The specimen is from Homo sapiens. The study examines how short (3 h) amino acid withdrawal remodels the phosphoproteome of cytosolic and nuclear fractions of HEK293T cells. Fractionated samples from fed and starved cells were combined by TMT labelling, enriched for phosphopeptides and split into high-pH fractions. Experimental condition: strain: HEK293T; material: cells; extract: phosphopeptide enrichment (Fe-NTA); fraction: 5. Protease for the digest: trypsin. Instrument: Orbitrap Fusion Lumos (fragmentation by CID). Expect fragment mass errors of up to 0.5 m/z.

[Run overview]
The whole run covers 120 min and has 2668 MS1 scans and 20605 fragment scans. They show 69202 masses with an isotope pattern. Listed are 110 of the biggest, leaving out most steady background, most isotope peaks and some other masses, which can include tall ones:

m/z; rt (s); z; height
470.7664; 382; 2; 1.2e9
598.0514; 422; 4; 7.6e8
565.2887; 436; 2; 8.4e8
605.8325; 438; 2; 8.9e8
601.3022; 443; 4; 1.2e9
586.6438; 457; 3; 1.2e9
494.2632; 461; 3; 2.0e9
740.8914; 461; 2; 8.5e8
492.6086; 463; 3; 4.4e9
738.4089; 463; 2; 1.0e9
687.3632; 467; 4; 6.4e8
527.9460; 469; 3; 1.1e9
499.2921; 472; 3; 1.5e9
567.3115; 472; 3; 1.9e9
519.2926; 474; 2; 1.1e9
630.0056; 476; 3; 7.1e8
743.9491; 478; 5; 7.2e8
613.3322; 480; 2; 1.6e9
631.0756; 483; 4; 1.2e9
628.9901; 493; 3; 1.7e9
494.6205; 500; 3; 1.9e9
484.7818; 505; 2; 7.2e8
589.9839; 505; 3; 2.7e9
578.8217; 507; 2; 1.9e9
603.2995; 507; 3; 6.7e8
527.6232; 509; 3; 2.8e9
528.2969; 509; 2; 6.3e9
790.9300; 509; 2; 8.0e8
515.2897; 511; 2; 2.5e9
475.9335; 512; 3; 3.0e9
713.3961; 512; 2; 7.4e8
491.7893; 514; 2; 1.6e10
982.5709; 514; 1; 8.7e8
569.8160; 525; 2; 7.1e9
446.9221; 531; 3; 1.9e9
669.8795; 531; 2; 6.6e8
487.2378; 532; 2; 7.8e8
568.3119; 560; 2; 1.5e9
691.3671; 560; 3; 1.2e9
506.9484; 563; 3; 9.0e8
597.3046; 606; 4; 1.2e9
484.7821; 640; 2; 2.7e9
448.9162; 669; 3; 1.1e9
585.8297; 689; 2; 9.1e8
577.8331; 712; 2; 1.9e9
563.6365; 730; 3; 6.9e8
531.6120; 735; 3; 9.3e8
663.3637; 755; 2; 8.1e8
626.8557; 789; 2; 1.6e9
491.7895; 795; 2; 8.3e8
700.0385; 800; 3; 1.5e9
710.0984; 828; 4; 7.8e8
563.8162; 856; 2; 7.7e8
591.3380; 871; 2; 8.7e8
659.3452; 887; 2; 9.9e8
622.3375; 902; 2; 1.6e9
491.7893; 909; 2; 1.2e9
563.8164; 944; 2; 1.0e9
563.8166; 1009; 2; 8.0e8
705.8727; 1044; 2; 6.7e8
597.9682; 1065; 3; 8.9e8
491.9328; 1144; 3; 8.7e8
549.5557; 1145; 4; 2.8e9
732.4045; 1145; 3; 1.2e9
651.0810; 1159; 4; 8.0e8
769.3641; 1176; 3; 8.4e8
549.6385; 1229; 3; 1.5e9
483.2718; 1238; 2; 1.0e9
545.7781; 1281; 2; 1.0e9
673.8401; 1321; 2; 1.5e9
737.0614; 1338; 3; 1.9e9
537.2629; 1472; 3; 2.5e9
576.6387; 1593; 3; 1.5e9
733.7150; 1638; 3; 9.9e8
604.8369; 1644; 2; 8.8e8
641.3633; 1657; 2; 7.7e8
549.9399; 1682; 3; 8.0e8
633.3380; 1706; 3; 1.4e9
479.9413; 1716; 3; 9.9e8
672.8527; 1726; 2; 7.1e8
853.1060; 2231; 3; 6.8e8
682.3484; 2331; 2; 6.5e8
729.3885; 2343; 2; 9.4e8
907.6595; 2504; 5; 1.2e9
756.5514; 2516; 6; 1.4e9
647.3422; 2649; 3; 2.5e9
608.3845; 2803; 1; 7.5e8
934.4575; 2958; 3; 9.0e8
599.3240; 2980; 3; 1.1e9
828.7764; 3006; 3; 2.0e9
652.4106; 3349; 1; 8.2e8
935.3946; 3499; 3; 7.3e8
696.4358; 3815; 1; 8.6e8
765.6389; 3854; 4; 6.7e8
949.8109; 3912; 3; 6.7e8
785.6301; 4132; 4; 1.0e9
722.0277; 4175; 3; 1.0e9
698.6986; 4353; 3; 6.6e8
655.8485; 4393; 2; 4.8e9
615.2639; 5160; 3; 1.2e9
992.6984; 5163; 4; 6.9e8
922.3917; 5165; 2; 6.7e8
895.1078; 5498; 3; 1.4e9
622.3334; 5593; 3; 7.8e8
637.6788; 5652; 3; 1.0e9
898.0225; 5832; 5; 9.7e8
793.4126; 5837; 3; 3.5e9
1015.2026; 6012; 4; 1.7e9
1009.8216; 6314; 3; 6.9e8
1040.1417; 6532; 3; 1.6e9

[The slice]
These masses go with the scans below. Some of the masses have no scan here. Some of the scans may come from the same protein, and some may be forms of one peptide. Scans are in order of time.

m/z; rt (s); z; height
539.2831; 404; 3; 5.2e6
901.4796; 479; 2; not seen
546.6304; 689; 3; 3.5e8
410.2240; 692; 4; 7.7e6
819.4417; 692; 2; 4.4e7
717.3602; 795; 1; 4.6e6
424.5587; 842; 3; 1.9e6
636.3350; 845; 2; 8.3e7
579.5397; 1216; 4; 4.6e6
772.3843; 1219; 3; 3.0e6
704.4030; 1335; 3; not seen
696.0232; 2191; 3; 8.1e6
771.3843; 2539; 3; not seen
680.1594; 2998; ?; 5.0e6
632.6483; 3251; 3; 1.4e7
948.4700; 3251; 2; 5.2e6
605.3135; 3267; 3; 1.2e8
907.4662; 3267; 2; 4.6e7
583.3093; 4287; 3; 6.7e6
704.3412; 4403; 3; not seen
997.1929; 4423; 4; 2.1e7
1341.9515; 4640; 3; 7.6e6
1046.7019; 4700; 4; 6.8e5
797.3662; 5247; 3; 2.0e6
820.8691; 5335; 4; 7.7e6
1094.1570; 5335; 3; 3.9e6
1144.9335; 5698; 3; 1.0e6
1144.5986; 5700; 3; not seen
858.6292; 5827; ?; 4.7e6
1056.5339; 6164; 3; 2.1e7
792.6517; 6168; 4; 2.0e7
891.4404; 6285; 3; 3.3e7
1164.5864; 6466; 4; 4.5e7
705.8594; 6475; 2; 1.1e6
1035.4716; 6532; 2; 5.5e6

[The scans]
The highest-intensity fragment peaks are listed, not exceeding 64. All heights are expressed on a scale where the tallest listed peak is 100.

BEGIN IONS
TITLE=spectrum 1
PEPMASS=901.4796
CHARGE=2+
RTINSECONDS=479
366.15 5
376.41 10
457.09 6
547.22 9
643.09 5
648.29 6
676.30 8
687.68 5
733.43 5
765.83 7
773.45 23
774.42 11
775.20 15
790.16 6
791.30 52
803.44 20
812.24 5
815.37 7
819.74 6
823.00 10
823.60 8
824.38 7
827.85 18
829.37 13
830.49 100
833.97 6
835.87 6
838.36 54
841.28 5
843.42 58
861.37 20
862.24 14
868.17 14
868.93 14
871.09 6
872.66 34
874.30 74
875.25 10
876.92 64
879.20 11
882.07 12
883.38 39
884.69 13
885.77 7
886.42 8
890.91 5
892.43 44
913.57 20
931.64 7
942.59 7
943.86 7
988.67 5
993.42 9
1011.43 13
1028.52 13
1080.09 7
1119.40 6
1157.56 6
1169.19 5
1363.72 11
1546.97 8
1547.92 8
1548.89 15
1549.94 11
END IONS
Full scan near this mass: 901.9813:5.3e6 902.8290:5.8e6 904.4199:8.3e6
Peaks accounted for:
y1+ +K[TMT6plex]: 376.41
y2+ +K[TMT6plex]: 733.43
y3+ +P: 830.49
y4+ +T[Phospho]: 1011.43
b3+ +[TMT6plex]-TSE: 547.22
b4+ +E: 676.30
b5+ +D: 791.30
y4-H3PO4+: 913.57
y4-H2O+: 993.42
y5-H3PO4+: 1028.52
y6-H3PO4+: 1157.56
b5-H2O+: 773.45
b6-H3PO4+: 874.30
a4+: 648.29
parent-H2O++: 892.43
b5-H2O+ 13C: 774.42
b6-H3PO4+ 13C: 875.25
Candidate sequences:
1. [TMT6plex]-TSEEDT[Phospho]PK[TMT6plex]K[TMT6plex] 0.99

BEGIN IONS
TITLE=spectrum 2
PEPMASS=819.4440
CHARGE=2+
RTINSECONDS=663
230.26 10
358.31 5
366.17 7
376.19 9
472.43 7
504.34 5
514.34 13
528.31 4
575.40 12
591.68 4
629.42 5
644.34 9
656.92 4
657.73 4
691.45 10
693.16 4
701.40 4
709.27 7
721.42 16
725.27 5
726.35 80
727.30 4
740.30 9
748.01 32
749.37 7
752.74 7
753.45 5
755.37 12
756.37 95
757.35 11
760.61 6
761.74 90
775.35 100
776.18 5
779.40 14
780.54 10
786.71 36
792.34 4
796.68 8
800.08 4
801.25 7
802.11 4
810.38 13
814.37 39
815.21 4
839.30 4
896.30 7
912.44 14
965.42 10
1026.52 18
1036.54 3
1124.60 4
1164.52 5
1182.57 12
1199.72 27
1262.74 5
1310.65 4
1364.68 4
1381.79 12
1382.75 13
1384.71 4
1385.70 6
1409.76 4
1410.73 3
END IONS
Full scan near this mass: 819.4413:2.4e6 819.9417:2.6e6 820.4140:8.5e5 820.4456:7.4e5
Peaks accounted for:
y1+ +K[TMT6plex]: 376.19
y2+ +Q: 504.34
y3+ +A: 575.40
y6+ +LGS[Phospho]: 912.44
y8+ +PD: 1124.60
b2+ +[TMT6plex]-QR: 514.34
b4+ +PD: 726.35
b5+ +L: 839.30
y4-H3PO4+: 644.34
y4-NH3+: 725.27
y5-H3PO4+: 701.40
y6-H3PO4+: 814.37
y8-H3PO4+: 1026.52
y9-H3PO4+: 1182.57
b4-NH3+: 709.27
b7-H3PO4+: 965.42
b8-H3PO4+: 1036.54
b9-H3PO4+: 1164.52
parent-H2O++: 810.38
b4+ 13C: 727.30
y6-H3PO4+ 13C: 815.21
Candidate sequences:
1. [TMT6plex]-QRPDLGS[Phospho]AQK[TMT6plex] 0.99

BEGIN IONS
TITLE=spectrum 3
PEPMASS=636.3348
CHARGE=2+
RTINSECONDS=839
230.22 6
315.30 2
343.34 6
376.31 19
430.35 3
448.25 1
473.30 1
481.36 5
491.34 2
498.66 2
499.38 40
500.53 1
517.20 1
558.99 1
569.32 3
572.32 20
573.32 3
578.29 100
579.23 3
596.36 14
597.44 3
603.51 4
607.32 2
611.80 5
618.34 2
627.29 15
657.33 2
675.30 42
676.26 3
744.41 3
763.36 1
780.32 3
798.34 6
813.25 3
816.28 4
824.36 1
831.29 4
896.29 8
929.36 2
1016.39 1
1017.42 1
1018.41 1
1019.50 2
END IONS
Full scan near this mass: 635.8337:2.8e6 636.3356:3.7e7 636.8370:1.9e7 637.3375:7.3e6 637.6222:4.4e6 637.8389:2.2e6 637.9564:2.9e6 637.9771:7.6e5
Peaks accounted for:
y1+ +K[TMT6plex]: 376.31
y2+ +D: 491.34
y3+ +S: 578.29
y4+ +P: 675.30
y6+ +SS[Phospho]: 929.36
b1+ +[TMT6plex]-I: 343.34
b2+ +S: 430.35
b6+: 896.29
y4-H2O+: 657.33
y5-H3PO4+: 744.41
y6-H3PO4+: 831.29
b3-H3PO4+: 499.38
b4-H3PO4+: 596.36
b6-H3PO4+: 798.34
a1+: 315.30
a3+: 569.32
parent-H2O++: 627.29
b3-H3PO4+ 13C: 500.53
Candidate sequences:
1. [TMT6plex]-ISS[Phospho]PSDK[TMT6plex] 0.98

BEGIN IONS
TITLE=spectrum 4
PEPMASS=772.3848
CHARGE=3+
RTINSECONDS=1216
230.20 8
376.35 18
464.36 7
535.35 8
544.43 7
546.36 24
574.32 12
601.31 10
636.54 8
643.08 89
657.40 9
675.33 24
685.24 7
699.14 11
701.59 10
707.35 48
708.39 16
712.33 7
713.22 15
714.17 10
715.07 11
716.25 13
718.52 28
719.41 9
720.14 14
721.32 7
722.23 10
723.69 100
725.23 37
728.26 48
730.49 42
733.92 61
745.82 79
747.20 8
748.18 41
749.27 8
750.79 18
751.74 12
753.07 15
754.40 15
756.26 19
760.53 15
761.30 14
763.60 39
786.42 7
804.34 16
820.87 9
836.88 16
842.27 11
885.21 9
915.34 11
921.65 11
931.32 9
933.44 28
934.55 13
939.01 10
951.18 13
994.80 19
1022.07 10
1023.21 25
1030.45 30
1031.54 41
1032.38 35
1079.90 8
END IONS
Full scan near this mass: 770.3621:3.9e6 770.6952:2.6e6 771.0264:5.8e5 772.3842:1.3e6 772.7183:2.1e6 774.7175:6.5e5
Peaks accounted for:
y1+ +K[TMT6plex]: 376.35
y3+ +GL: 546.36
y4+ +E: 675.33
y5+ +E: 804.34
y6+ +E: 933.44
b2+ +[TMT6plex]-SF: 464.36
b3+ +A: 535.35
b5+ +TA: 707.35
b7+ +SH: 931.32
b8++ +R: 544.43
b9++ +N: 601.31
b11++ +T[Phospho]E: 756.26
b12++ +E: 820.87
b13++ +E: 885.21
y4-H2O+: 657.40
y5-H2O+: 786.42
y10-H3PO4++: 712.33
y15-H3PO4++: 951.18
b10-H3PO4++: 643.08
b15-H3PO4++: 921.65
b5+ 13C: 708.39
y6+ 13C: 934.55
Candidate sequences:
1. [TMT6plex]-SFATASHRNT[Phospho]EEEGLK[TMT6plex] 0.85
2. [TMT6plex]-SFAT[Phospho]ASHRNTEEEGLK[TMT6plex] 0.05
3. [TMT6plex]-SFATAS[Phospho]HRNTEEEGLK[TMT6plex] 0.05

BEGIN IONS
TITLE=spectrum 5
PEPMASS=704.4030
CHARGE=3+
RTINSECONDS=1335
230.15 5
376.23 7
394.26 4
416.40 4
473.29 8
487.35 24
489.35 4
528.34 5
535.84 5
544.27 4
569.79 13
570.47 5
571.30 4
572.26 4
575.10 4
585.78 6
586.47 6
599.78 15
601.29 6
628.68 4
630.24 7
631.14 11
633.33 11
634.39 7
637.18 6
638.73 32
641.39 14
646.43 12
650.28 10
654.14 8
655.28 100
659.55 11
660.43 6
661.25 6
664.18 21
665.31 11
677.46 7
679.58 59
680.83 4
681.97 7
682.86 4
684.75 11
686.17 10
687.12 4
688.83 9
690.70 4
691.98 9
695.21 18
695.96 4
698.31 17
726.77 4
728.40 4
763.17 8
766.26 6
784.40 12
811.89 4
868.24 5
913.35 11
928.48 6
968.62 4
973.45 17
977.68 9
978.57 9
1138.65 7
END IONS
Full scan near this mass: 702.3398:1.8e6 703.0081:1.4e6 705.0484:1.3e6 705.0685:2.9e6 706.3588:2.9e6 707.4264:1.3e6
Peaks accounted for:
y1+ +K[TMT6plex]: 376.23
y2+ +L: 489.35
y3+ +P: 586.47
y4+ +S[Dehydrated]: 655.28
y5+ +E: 784.40
y6+ +E: 913.35
y8+ +PQ: 1138.65
y8++: 569.79
b3++ +[TMT6plex]-K[TMT6plex]AE: 394.26
b5+ +GE: 973.45
b5++: 487.35
b6++ +P: 535.84
b7++ +Q: 599.78
b8++ +E: 664.18
b11++ +ES[Dehydrated]P: 811.89
y5-H2O+: 766.26
b2-NH3+: 641.39
y12++ or b10++: 763.17
parent-H2O+++: 698.31
Candidate sequences:
1. [TMT6plex]-K[TMT6plex]AEGEPQEES[Dehydrated]PLK[TMT6plex] 0.90

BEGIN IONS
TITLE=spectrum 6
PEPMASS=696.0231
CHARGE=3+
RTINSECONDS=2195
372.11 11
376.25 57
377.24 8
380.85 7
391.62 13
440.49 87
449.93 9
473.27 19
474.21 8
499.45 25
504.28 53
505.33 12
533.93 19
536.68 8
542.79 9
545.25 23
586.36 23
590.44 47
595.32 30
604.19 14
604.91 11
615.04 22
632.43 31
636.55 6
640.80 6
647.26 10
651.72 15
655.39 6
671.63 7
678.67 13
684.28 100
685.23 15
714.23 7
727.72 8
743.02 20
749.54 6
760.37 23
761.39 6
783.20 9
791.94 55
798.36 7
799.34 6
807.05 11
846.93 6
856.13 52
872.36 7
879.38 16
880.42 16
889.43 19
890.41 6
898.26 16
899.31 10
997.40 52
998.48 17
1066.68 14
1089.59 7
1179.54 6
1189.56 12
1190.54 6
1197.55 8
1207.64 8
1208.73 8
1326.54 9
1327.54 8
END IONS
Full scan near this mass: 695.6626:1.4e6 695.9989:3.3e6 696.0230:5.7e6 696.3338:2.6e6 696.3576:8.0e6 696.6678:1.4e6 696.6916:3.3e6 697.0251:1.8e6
Peaks accounted for:
y1+ +K[TMT6plex]: 376.25
y2+ +Q: 504.28
y3+ +Q: 632.43
y4+ +Q: 760.37
y4++: 380.85
y5+ +E: 889.43
y7+ +SL: 1089.59
y7++: 545.25
y8++ +V: 595.32
b7+: 898.26
b7++: 449.93
b8+ +V: 997.40
b8++: 499.45
b9++ +S: 542.79
b10+ +L: 1197.55
b11+ +E: 1326.54
b12++ +Q: 727.72
b13++ +Q: 791.94
b14++ +Q: 856.13
y5-NH3+: 872.36
b7-H2O++: 440.49
b9-H2O++: 533.93
b10-H2O+: 1179.54
b10-H2O++: 590.44
b11-H3PO4++: 615.04
b13-H3PO4++: 743.02
b14-H3PO4++: 807.05
b14-H2O++: 846.93
a5+: 684.28
y1+ 13C: 377.24
y2+ 13C: 505.33
y4+ 13C: 761.39
y5+ 13C: 890.41
b7+ 13C: 899.31
b8+ 13C: 998.48
b11+ 13C: 1327.54
Candidate sequences:
1. [TMT6plex]-SGS[Phospho]NGSVVSLEQQQK[TMT6plex] 0.75
2. [TMT6plex]-S[Phospho]GSNGSVVSLEQQQK[TMT6plex] 0.25

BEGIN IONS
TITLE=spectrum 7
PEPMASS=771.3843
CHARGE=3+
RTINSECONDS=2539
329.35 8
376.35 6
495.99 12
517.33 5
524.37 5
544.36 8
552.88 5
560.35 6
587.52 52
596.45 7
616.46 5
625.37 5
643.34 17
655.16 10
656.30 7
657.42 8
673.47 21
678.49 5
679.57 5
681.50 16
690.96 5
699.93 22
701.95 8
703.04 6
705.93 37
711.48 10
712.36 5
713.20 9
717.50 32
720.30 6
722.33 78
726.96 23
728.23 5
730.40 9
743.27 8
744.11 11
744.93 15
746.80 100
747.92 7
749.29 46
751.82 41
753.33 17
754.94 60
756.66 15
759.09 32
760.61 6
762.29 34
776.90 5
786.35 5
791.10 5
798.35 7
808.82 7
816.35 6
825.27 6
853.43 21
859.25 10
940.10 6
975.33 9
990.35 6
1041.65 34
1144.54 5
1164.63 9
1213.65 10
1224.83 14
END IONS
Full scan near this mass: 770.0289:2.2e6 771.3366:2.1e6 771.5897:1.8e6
Peaks accounted for:
y5+: 517.33
y6+ +V: 616.46
y7+ +T: 717.50
y8+ +V: 816.35
y10+ +PQ: 1041.65
y14++: 730.40
b3+ +[TMT6plex]-GEQ: 544.36
b4+ +V: 643.34
b6+ +PL: 853.43
b7++ +H: 495.99
b8++ +G: 524.37
b9++ +G: 552.88
y14-H3PO4++: 681.50
y16-H3PO4++: 786.35
b4-H2O+: 625.37
b5-H2O+: 722.33
b10-H3PO4++: 587.52
b12-H3PO4++: 699.93
b12++ or b13-H3PO4++: 749.29
Candidate sequences:
1. [TMT6plex]-GEQVPLHGGS[Phospho]PQVTVTGPSR 0.90

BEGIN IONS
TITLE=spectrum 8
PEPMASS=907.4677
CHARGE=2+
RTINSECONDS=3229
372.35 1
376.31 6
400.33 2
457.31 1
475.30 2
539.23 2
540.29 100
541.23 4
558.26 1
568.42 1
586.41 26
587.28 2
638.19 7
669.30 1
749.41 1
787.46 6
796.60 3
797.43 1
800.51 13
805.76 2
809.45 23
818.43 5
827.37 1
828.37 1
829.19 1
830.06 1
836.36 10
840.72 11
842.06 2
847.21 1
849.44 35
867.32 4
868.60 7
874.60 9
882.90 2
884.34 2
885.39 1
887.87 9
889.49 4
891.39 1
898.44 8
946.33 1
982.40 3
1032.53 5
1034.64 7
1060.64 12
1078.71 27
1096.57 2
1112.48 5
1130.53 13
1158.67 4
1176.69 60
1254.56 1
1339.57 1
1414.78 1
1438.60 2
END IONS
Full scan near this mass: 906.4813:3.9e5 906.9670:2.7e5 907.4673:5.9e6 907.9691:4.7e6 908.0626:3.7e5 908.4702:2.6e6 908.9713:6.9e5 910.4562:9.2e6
Peaks accounted for:
y1+ +K[TMT6plex]: 376.31
y3+ +PI: 586.41
y5+ +TT[Phospho]: 868.60
y8+ +PPN: 1176.69
b2+ +[TMT6plex]-GI: 400.33
b11+: 1438.60
y8-H3PO4+: 1078.71
y8-H2O+: 1158.67
b9-H3PO4+: 1130.53
a2+: 372.35
b4-H3PO4+ or y7++: 540.29
parent-H2O++: 898.44
y3+ 13C: 587.28
Candidate sequences:
1. [TMT6plex]-GIGT[Phospho]PPNTT[Phospho]PIK[TMT6plex] 0.95

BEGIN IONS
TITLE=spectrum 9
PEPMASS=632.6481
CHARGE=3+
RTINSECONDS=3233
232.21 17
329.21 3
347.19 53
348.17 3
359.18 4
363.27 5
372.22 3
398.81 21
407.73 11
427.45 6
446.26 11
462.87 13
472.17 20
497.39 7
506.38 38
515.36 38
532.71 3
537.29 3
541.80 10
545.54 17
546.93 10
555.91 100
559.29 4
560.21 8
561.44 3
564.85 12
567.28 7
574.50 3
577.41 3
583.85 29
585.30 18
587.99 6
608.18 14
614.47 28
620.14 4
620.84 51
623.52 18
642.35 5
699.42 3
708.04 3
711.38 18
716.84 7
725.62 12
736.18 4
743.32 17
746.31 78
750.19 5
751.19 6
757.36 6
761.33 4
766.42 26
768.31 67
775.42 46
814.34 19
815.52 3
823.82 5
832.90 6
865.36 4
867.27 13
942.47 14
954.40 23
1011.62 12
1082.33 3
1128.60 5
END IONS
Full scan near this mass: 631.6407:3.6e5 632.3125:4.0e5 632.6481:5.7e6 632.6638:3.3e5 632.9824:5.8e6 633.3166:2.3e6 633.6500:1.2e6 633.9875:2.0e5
Peaks accounted for:
y2+ +GR: 232.21
y3+ +D: 347.19
y4+ +V: 446.26
y5+ +N: 560.21
y6+ +C[Trioxidation]: 711.38
y7+ +G: 768.31
y8+ +V: 867.27
y9+ +S: 954.40
y10+ +Q: 1082.33
y10++: 541.80
y11++ +A: 577.41
b1+ +[TMT6plex]-E: 359.18
b2+ +I: 472.17
b3+ +L: 585.30
b4+ +G: 642.35
b5+ +T: 743.32
b6+ +A: 814.34
b6++: 407.73
b7+ +Q: 942.47
b8++ +S: 515.36
b9+ +V: 1128.60
b9++: 564.85
b13++: 775.42
b14++ +D: 832.90
y7-H2O+: 750.19
y7-NH3+: 751.19
b3-H2O+: 567.28
b8-H2O++: 506.38
b9-H2O++: 555.91
b12-H2O++: 716.84
b13-H2O++: 766.42
b14-H2O++: 823.82
b6+ 13C: 815.52
Candidate sequences:
1. [TMT6plex]-EILGTAQSVGC[Trioxidation]NVDGR 0.85

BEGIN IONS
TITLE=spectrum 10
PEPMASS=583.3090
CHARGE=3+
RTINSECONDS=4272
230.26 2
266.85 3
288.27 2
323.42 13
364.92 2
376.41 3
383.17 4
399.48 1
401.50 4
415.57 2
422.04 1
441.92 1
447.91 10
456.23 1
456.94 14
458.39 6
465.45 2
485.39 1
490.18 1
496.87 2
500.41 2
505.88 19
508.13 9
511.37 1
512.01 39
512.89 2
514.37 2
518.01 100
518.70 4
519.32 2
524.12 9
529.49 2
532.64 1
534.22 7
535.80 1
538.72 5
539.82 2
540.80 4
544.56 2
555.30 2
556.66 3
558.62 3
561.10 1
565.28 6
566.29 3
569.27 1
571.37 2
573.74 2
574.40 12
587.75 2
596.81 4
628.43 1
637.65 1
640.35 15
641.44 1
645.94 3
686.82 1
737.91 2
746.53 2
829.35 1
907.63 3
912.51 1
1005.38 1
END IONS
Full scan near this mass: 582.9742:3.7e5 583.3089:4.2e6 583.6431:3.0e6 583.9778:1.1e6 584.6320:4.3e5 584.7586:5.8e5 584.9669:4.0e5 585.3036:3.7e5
Peaks accounted for:
y1+ +K[TMT6plex]: 376.41
y2++ +R: 266.85
y3++ +L: 323.42
y6++ +PS[Phospho]T: 505.88
y8++ +IS[Phospho]: 645.94
b2+ +[TMT6plex]-ID: 458.39
b3+ +I: 571.37
y6-H3PO4++: 456.94
b4-H3PO4+: 640.35
b4-H3PO4+ 13C: 641.44
Candidate sequences:
1. [TMT6plex]-IDIS[Phospho]PS[Phospho]TLRK[TMT6plex] 0.80
2. [TMT6plex]-IDIS[Phospho]PST[Phospho]LRK[TMT6plex] 0.20

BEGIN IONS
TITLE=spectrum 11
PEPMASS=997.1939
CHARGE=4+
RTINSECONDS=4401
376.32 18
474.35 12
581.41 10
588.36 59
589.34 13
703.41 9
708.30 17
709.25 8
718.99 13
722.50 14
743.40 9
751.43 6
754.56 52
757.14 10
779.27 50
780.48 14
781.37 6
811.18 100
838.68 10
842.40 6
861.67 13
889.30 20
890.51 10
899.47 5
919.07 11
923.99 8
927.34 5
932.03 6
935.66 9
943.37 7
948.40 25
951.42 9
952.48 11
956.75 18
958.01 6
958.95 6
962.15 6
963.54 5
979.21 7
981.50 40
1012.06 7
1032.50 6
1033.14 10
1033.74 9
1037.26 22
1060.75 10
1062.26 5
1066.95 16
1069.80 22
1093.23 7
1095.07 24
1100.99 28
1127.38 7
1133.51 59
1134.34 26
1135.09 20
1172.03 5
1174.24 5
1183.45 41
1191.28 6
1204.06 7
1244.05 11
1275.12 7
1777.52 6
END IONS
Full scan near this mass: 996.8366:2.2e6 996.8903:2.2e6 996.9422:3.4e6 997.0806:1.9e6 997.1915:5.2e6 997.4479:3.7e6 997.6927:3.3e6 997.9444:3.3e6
Peaks accounted for: no ion series assigned
Candidate sequences: no confident match

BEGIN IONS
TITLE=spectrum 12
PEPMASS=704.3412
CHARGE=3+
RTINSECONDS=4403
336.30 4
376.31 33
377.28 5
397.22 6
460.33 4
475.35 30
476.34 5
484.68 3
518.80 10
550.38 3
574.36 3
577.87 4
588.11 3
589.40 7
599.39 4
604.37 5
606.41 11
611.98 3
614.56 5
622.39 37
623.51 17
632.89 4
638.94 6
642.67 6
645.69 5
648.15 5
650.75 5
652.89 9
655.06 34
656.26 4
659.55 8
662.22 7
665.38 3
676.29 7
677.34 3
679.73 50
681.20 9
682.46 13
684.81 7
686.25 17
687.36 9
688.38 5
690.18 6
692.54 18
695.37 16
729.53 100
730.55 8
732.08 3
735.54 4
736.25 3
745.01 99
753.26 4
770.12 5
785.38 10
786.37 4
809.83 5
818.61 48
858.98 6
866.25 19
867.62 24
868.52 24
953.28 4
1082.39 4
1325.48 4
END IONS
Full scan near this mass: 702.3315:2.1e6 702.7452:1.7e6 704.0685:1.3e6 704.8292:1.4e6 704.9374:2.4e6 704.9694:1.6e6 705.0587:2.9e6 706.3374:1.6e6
Peaks accounted for:
y1+ +K[TMT6plex]: 376.31
y2+ +V: 475.35
y3+ +F: 622.39
y9++: 679.73
b5+: 753.26
b6+ +L: 866.25
b7+ +S: 953.28
b8+ +E: 1082.39
b9++ +D: 599.39
b10+ +Q: 1325.48
b11++ +Y: 745.01
b12++ +F: 818.61
b13++ +V: 867.62
y3-H2O+: 604.37
b9-H3PO4++: 550.38
y4+ or y11++: 785.38
y1+ 13C: 377.28
y2+ 13C: 476.34
y3+ 13C: 623.51
Candidate sequences:
1. [TMT6plex]-SGS[Phospho]PDLSEDQYFVK[TMT6plex] isolated at M+1 0.80
2. [TMT6plex]-S[Phospho]GSPDLSEDQYFVK[TMT6plex] isolated at M+1 0.15

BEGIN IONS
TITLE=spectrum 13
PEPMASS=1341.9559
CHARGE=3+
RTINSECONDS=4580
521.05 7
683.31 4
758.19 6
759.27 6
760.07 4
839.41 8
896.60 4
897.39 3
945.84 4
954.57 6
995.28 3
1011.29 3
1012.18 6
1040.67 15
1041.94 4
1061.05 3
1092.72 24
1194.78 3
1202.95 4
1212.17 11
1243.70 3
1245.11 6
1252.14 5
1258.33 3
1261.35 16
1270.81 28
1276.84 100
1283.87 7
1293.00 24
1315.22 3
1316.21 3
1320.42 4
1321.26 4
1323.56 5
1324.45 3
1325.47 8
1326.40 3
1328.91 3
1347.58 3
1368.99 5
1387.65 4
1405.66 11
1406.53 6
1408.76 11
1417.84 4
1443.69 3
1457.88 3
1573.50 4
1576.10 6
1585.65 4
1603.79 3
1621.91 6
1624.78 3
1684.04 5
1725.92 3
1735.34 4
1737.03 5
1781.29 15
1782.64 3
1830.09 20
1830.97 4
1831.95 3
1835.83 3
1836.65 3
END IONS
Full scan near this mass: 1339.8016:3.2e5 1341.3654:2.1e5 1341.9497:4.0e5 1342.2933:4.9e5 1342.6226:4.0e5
Peaks accounted for:
y12+: 1092.72
y14+ +PS: 1276.84
y15+ +E: 1405.66
y17+ +TD: 1621.91
y18+ +D: 1737.03
b5+: 1040.67
b5++: 521.05
y28-H3PO4++: 1443.69
y31-H3PO4++: 1735.34
b13-H3PO4++: 954.57
b14-H3PO4++: 1012.18
b18-H3PO4++: 1261.35
b21-H3PO4++: 1417.84
y15+ 13C: 1406.53
Candidate sequences:
1. [TMT6plex]-QVLLK[TMT6plex]PQVS[Phospho]EDDDDS[Phospho]DTDEPSPPPASGAATPAR 0.70
2. [TMT6plex]-QVLLK[TMT6plex]PQVS[Phospho]EDDDDSDT[Phospho]DEPSPPPASGAATPAR 0.15
3. [TMT6plex]-QVLLK[TMT6plex]PQVS[Phospho]EDDDDSDTDEPS[Phospho]PPPASGAATPAR 0.05

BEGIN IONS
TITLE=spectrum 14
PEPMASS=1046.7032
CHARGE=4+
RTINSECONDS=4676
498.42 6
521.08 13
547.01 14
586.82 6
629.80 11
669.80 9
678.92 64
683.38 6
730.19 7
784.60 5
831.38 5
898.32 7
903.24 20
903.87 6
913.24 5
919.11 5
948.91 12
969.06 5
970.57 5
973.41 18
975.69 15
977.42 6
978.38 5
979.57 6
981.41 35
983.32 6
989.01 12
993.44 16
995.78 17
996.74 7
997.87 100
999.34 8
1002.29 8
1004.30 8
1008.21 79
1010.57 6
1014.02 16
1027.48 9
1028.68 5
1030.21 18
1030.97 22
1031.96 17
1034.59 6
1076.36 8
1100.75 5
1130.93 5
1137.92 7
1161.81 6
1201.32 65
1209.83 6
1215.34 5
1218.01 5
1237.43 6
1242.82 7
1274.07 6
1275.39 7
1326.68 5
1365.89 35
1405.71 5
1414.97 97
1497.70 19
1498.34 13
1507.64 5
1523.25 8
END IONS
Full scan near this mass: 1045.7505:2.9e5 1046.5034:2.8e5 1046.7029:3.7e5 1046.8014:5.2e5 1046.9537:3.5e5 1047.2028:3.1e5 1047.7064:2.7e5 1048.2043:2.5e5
Peaks accounted for:
y11+: 995.78
y12++ +P: 547.01
y14++ +PS[Phospho]: 678.92
y18++: 948.91
b4+: 683.38
b5++ +K[TMT6plex]: 521.08
b6+ +P: 1137.92
b19++: 1414.97
y11-H2O+: 977.42
y14-H3PO4++: 629.80
y19-H3PO4++: 983.32
b19-H3PO4++: 1365.89
b21-H3PO4++: 1497.70
y11+ 13C: 996.74
Candidate sequences:
1. [TMT6plex]-QVLLK[TMT6plex]PQVS[Phospho]EDDDDS[Phospho]DT[Phospho]DEPS[Phospho]PPPASGAATPAR 0.70

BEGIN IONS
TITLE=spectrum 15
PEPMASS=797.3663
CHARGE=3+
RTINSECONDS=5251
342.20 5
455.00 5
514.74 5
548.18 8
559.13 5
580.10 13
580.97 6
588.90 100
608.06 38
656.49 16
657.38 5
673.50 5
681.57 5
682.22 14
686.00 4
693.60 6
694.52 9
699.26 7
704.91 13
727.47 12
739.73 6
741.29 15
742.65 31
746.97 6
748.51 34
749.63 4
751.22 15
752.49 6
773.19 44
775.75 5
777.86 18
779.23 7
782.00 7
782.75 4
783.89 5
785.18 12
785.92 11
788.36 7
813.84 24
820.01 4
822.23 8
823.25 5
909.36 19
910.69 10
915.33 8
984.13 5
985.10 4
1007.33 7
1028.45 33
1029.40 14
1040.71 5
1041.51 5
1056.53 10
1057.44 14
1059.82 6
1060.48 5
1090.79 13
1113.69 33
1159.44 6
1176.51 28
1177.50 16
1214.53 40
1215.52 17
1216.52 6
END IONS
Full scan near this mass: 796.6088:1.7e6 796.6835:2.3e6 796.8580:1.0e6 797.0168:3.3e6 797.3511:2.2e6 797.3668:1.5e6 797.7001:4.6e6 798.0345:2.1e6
Peaks accounted for:
y6+: 751.22
y7+ +A: 822.23
y8+ +S: 909.36
y11+ +PGL: 1176.51
y11++: 588.90
y12++ +W: 682.22
b7+: 915.33
b8+ +I: 1028.45
b9+ +W: 1214.53
b10++ +P: 656.49
b12++ +GL: 741.29
b13++ +S: 785.18
y3-NH3+: 342.20
b16-H3PO4++: 910.69
y7+ 13C: 823.25
b8+ 13C: 1029.40
y11+ 13C: 1177.50
b9+ 13C: 1215.52
Candidate sequences:
1. [TMT6plex]-SSATS[Phospho]GDIWPGLSAYDNSPR 0.30
2. [TMT6plex]-SS[Phospho]ATSGDIWPGLSAYDNSPR 0.30
3. [TMT6plex]-SSAT[Phospho]SGDIWPGLSAYDNSPR 0.15
4. [TMT6plex]-S[Phospho]SATSGDIWPGLSAYDNSPR 0.15

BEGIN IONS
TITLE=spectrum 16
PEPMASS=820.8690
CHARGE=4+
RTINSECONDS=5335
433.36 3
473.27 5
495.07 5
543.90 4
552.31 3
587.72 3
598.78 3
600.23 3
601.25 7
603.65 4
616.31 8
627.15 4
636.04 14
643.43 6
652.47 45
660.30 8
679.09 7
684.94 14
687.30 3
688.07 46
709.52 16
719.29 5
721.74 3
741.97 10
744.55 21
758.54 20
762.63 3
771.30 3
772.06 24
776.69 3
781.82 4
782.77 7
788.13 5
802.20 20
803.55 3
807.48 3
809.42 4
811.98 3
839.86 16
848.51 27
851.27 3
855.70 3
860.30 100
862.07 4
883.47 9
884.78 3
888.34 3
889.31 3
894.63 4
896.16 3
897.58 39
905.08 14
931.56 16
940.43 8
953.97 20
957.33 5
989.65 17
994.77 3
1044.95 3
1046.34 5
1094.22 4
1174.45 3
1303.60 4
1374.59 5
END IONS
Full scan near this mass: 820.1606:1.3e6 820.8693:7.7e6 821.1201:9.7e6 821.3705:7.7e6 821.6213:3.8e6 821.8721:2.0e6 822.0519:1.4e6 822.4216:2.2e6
Peaks accounted for:
y2+ +GK[TMT6plex]: 433.36
y3+ +S[Phospho]: 600.23
y7++: 684.94
y8++ +F: 758.54
y9++ +Y: 839.86
y10++ +D: 897.58
y11++ +L: 953.97
y12++ +A: 989.65
b4+: 616.31
b6+ +WE: 931.56
b7+ +D: 1046.34
b8+ +Q: 1174.45
b9+ +E: 1303.60
b9++: 652.47
b10+ +A: 1374.59
b10++: 688.07
b11++ +L: 744.55
b13++ +DY: 883.47
y6-H3PO4++: 552.31
y7-H3PO4++: 636.04
y8-H3PO4++: 709.52
y10-H3PO4++: 848.51
y11-H3PO4++: 905.08
y12-H3PO4++: 940.43
b12++ or b5+: 802.20
Candidate sequences:
1. [TMT6plex]-AEGEWEDQEALDYFS[Phospho]DK[TMT6plex]ES[Phospho]GK[TMT6plex] 0.99

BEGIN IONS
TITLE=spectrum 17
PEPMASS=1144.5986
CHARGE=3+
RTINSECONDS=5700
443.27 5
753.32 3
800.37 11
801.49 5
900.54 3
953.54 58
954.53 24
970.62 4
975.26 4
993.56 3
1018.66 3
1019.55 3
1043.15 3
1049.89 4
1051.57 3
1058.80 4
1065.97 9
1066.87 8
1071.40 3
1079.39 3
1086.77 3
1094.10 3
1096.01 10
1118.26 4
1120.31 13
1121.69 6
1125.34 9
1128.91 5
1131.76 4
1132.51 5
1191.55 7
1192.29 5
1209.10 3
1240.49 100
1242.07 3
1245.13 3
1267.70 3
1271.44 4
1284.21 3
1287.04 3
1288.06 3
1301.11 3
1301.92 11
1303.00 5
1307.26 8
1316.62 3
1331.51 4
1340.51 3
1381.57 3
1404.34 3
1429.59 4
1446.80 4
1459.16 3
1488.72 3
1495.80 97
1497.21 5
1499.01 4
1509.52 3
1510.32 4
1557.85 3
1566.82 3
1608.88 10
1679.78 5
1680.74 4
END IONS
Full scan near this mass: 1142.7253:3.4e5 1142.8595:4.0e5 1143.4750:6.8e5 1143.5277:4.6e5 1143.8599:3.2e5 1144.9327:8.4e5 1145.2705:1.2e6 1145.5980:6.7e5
Peaks accounted for:
y4+: 443.27
y5+ +K[TMT6plex]: 800.37
y7+ +AV: 970.62
y22++: 1240.49
b5+: 753.32
b7+ +AE: 953.54
b11+: 1301.92
b13+ +PP: 1495.80
b24++: 1316.62
y20-H3PO4++: 1094.10
b18-H3PO4++: 975.26
y18++ or b19-H2O++: 1065.97
y5+ 13C: 801.49
b7+ 13C: 954.53
b11+ 13C: 1303.00
Candidate sequences:
1. [TMT6plex]-ALPLEAEPPPGPPS[Phospho]PSVTTEGQAVK[TMT6plex]PEPT 0.40
2. [TMT6plex]-ALPLEAEPPPGPPSPSVT[Phospho]TEGQAVK[TMT6plex]PEPT 0.20
3. [TMT6plex]-ALPLEAEPPPGPPSPSVTT[Phospho]EGQAVK[TMT6plex]PEPT 0.15
4. [TMT6plex]-ALPLEAEPPPGPPSPS[Phospho]VTTEGQAVK[TMT6plex]PEPT 0.15

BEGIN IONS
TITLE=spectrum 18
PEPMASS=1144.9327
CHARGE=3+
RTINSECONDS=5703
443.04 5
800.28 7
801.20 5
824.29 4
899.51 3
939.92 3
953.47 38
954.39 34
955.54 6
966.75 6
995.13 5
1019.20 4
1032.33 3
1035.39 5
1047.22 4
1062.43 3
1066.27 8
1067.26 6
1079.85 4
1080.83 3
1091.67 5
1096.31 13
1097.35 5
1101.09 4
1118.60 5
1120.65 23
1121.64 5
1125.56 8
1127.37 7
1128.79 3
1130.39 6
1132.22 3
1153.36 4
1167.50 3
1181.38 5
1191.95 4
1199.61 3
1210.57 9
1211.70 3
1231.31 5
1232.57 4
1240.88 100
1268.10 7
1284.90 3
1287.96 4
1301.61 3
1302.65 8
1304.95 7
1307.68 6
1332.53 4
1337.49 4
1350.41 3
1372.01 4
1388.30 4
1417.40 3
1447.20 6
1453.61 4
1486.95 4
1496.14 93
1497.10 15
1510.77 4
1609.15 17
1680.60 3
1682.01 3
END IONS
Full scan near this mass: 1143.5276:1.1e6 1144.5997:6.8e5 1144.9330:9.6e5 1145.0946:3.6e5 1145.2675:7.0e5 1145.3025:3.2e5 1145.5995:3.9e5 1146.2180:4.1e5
Peaks accounted for:
y4+: 443.04
y5+ +K[TMT6plex]: 800.28
y6+ +V: 899.51
b7+: 953.47
b11+: 1301.61
b21++: 1167.50
b21-H3PO4++: 1118.60
Candidate sequences:
1. [TMT6plex]-ALPLEAEPPPGPPS[Phospho]PSVTTEGQAVK[TMT6plex]PEPT isolated at M+1 0.60
2. [TMT6plex]-ALPLEAEPPPGPPSPS[Phospho]VTTEGQAVK[TMT6plex]PEPT isolated at M+1 0.15

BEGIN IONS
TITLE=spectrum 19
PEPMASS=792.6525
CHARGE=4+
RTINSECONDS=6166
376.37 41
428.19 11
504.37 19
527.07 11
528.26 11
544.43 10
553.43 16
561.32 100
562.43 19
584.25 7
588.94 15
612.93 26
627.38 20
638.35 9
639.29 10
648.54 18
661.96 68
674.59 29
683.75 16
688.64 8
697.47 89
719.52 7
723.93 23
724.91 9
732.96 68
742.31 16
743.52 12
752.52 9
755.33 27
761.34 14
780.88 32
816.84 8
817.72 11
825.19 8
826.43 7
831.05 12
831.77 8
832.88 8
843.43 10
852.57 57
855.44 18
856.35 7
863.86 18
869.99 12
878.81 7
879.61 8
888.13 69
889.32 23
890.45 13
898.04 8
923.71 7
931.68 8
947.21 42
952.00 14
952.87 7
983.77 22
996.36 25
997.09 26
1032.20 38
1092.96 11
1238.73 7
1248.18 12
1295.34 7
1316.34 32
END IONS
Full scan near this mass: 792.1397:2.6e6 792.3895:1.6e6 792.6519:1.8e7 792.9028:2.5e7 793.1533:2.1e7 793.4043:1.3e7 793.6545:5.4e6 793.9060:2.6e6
Peaks accounted for:
y1+ +K[TMT6plex]: 376.37
y2+ +Q: 504.37
y3+ +G: 561.32
y4+ +L: 674.59
y5+ +S: 761.34
y8++ +SEQ: 553.43
y9++ +A: 588.94
y10++ +V: 638.35
y12++ +DI: 752.52
y13++ +E: 816.84
y14++ +A: 852.57
y15++ +A: 888.13
y16++ +A: 923.71
y17++ +G: 952.00
y19++ +S[Phospho]D: 1092.96
b4+: 627.38
b5+ +D: 742.31
b6+ +L: 855.44
b10++: 661.96
b11++ +A: 697.47
b12++ +A: 732.96
b16++: 947.21
b17++ +V: 996.36
b18++ +A: 1032.20
b13-H3PO4++: 719.52
b16-H3PO4++: 898.04
b22-H2O++: 1238.73
b23-H2O++: 1295.34
y3+ 13C: 562.43
b6+ 13C: 856.35
Candidate sequences:
1. [TMT6plex]-GLQVDLQS[Phospho]DGAAAEDIVASEQSLGQK[TMT6plex] 0.99

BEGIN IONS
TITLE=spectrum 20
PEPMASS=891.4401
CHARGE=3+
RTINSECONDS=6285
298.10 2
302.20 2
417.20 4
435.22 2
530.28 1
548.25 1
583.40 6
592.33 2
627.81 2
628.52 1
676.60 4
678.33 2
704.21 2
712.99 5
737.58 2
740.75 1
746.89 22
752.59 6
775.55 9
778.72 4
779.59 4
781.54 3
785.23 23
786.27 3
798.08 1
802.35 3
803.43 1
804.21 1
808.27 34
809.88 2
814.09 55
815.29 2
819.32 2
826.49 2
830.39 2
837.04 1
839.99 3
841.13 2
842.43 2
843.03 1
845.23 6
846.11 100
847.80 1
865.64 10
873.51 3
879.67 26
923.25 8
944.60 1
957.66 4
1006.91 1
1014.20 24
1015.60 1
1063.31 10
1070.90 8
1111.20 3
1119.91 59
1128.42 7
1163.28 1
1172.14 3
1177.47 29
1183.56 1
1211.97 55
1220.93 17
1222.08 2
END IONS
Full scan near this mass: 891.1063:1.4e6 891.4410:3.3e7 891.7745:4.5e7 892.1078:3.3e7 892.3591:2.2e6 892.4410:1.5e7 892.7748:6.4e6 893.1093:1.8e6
Peaks accounted for:
y4+: 435.22
b5+: 785.23
b17++: 1063.31
b18++ +I: 1119.91
b19++ +D: 1177.47
b20++ +S: 1220.93
y3-H2O+: 302.20
y4-H2O+: 417.20
b6-NH3+: 865.64
b12-H3PO4++: 712.99
b13-H3PO4++: 778.72
b16-H3PO4++: 957.66
b17-H3PO4++: 1014.20
b18-H3PO4++: 1070.90
b19-H3PO4++: 1128.42
b20-H2O++ or b20-NH3++: 1211.97
b5+ 13C: 786.27
Candidate sequences:
1. [TMT6plex]-LNEAQPSTIATS[Phospho]MRDSLIDSLT 0.45
2. [TMT6plex]-LNEAQPSTIATSMRDS[Phospho]LIDSLT 0.35
3. [TMT6plex]-LNEAQPSTIAT[Phospho]SMRDSLIDSLT 0.05

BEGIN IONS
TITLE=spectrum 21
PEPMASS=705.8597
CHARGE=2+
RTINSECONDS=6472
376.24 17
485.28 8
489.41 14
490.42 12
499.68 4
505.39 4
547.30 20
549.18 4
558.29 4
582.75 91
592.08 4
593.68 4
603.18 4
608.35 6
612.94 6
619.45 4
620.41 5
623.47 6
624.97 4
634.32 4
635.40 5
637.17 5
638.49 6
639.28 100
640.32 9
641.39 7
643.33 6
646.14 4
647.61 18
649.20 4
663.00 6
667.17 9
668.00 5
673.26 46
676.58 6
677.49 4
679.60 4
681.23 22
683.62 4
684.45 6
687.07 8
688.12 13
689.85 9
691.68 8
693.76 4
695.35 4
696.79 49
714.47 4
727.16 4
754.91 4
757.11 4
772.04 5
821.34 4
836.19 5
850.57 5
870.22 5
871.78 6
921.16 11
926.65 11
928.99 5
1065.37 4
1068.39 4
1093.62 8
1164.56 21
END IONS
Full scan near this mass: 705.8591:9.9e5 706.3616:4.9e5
Peaks accounted for: no ion series assigned
Candidate sequences: no confident match

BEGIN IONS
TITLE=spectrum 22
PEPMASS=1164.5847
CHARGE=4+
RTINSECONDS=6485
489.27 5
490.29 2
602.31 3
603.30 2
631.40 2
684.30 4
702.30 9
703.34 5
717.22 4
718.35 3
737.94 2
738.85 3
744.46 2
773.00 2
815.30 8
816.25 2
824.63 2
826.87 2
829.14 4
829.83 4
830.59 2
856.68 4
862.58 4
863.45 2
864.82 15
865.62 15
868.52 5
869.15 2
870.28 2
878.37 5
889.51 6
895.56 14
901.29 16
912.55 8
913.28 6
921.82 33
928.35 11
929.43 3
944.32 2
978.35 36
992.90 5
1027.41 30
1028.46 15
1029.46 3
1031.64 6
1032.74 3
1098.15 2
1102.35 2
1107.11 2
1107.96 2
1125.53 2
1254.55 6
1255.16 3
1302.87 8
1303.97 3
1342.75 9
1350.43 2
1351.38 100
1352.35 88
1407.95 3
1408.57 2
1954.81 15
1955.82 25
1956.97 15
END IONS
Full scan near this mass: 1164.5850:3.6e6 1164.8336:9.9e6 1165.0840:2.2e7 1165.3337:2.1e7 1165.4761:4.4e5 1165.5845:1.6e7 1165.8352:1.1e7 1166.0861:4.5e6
Peaks accounted for: no ion series assigned
Candidate sequences: unidentified

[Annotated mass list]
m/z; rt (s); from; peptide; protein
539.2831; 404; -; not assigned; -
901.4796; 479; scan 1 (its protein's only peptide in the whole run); [TMT6plex]-TSEEDT[Phospho]PK[TMT6plex]K[TMT6plex]; ING5 (rests on one peptide)
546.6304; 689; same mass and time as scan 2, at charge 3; [TMT6plex]-QRPDLGS[Phospho]AQK[TMT6plex]; MCM4
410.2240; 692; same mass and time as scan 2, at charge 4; [TMT6plex]-QRPDLGS[Phospho]AQK[TMT6plex]; MCM4
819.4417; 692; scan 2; [TMT6plex]-QRPDLGS[Phospho]AQK[TMT6plex]; MCM4
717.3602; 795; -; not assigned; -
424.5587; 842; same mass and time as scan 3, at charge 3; [TMT6plex]-ISS[Phospho]PSDK[TMT6plex]; NSD2
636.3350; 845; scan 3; [TMT6plex]-ISS[Phospho]PSDK[TMT6plex]; NSD2
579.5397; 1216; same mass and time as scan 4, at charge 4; [TMT6plex]-SFATASHRNT[Phospho]EEEGLK[TMT6plex] (site uncertain); BCLAF1
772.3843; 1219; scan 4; [TMT6plex]-SFATASHRNT[Phospho]EEEGLK[TMT6plex] (site uncertain); BCLAF1
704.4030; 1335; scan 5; [TMT6plex]-K[TMT6plex]AEGEPQEES[Dehydrated]PLK[TMT6plex]; BCLAF1
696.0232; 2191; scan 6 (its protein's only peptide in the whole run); [TMT6plex]-SGS[Phospho]NGSVVSLEQQQK[TMT6plex] (site uncertain); KIF7 (rests on one peptide)
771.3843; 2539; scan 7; [TMT6plex]-GEQVPLHGGS[Phospho]PQVTVTGPSR; MLXIP
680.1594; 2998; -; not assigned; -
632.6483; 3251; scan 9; [TMT6plex]-EILGTAQSVGC[Trioxidation]NVDGR; RPL12
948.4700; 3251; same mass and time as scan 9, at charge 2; [TMT6plex]-EILGTAQSVGC[Trioxidation]NVDGR; RPL12
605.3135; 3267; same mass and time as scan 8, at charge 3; [TMT6plex]-GIGT[Phospho]PPNTT[Phospho]PIK[TMT6plex]; NSD2
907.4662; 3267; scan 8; [TMT6plex]-GIGT[Phospho]PPNTT[Phospho]PIK[TMT6plex]; NSD2
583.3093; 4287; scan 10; [TMT6plex]-IDIS[Phospho]PS[Phospho]TLRK[TMT6plex] (site uncertain); BCLAF1
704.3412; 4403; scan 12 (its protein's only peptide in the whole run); [TMT6plex]-SGS[Phospho]PDLSEDQYFVK[TMT6plex] isolated at M+1 (site uncertain); GAREM1 (rests on one peptide)
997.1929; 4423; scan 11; not assigned; -
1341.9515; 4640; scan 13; [TMT6plex]-QVLLK[TMT6plex]PQVS[Phospho]EDDDDS[Phospho]DTDEPSPPPASGAATPAR (site uncertain); MLXIP
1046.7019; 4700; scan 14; [TMT6plex]-QVLLK[TMT6plex]PQVS[Phospho]EDDDDS[Phospho]DT[Phospho]DEPS[Phospho]PPPASGAATPAR (uncertain); MLXIP, if the peptide is right
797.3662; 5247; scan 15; [TMT6plex]-SSATS[Phospho]GDIWPGLSAYDNSPR (site uncertain); BCLAF1
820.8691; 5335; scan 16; [TMT6plex]-AEGEWEDQEALDYFS[Phospho]DK[TMT6plex]ES[Phospho]GK[TMT6plex]; BCLAF1
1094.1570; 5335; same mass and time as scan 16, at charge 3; [TMT6plex]-AEGEWEDQEALDYFS[Phospho]DK[TMT6plex]ES[Phospho]GK[TMT6plex]; BCLAF1
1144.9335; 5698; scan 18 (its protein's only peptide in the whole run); [TMT6plex]-ALPLEAEPPPGPPS[Phospho]PSVTTEGQAVK[TMT6plex]PEPT isolated at M+1 (uncertain); ZNF276, if the peptide is right (rests on one peptide)
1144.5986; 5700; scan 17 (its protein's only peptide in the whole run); [TMT6plex]-ALPLEAEPPPGPPS[Phospho]PSVTTEGQAVK[TMT6plex]PEPT (site uncertain); ZNF276 (rests on one peptide)
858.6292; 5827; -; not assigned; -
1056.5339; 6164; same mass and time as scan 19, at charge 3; [TMT6plex]-GLQVDLQS[Phospho]DGAAAEDIVASEQSLGQK[TMT6plex]; MCM4
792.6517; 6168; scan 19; [TMT6plex]-GLQVDLQS[Phospho]DGAAAEDIVASEQSLGQK[TMT6plex]; MCM4
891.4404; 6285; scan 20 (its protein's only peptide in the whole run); [TMT6plex]-LNEAQPSTIATS[Phospho]MRDSLIDSLT (site uncertain); EIF6 (rests on one peptide)
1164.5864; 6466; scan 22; not assigned; -
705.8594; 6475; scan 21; not assigned; -
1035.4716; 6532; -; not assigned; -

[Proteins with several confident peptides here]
- Scans 2 and 19: 2 peptides of DNA replication licensing factor MCM4 (MCM4, P33991). These scans cover residues 114-149 of its 863 residues.
- Scans 3 and 8: 2 peptides of Histone-lysine N-methyltransferase NSD2 (NSD2, O96028). These scans cover residues 107-118 and 192-198 of its 1365 residues.
- Scans 4, 5, 10, 15 and 16: 5 peptides of Bcl-2-associated transcription factor 1 (BCLAF1, Q9NYF8). These scans cover residues 168-180, 205-224, 371-391, 422-437 and 655-664 of its 920 residues.
- Scans 7 and 13: 2 peptides of MLX-interacting protein (MLXIP, Q9HAP2). These scans cover residues 19-51 and 660-679 of its 919 residues. Scan 14 may belong here too.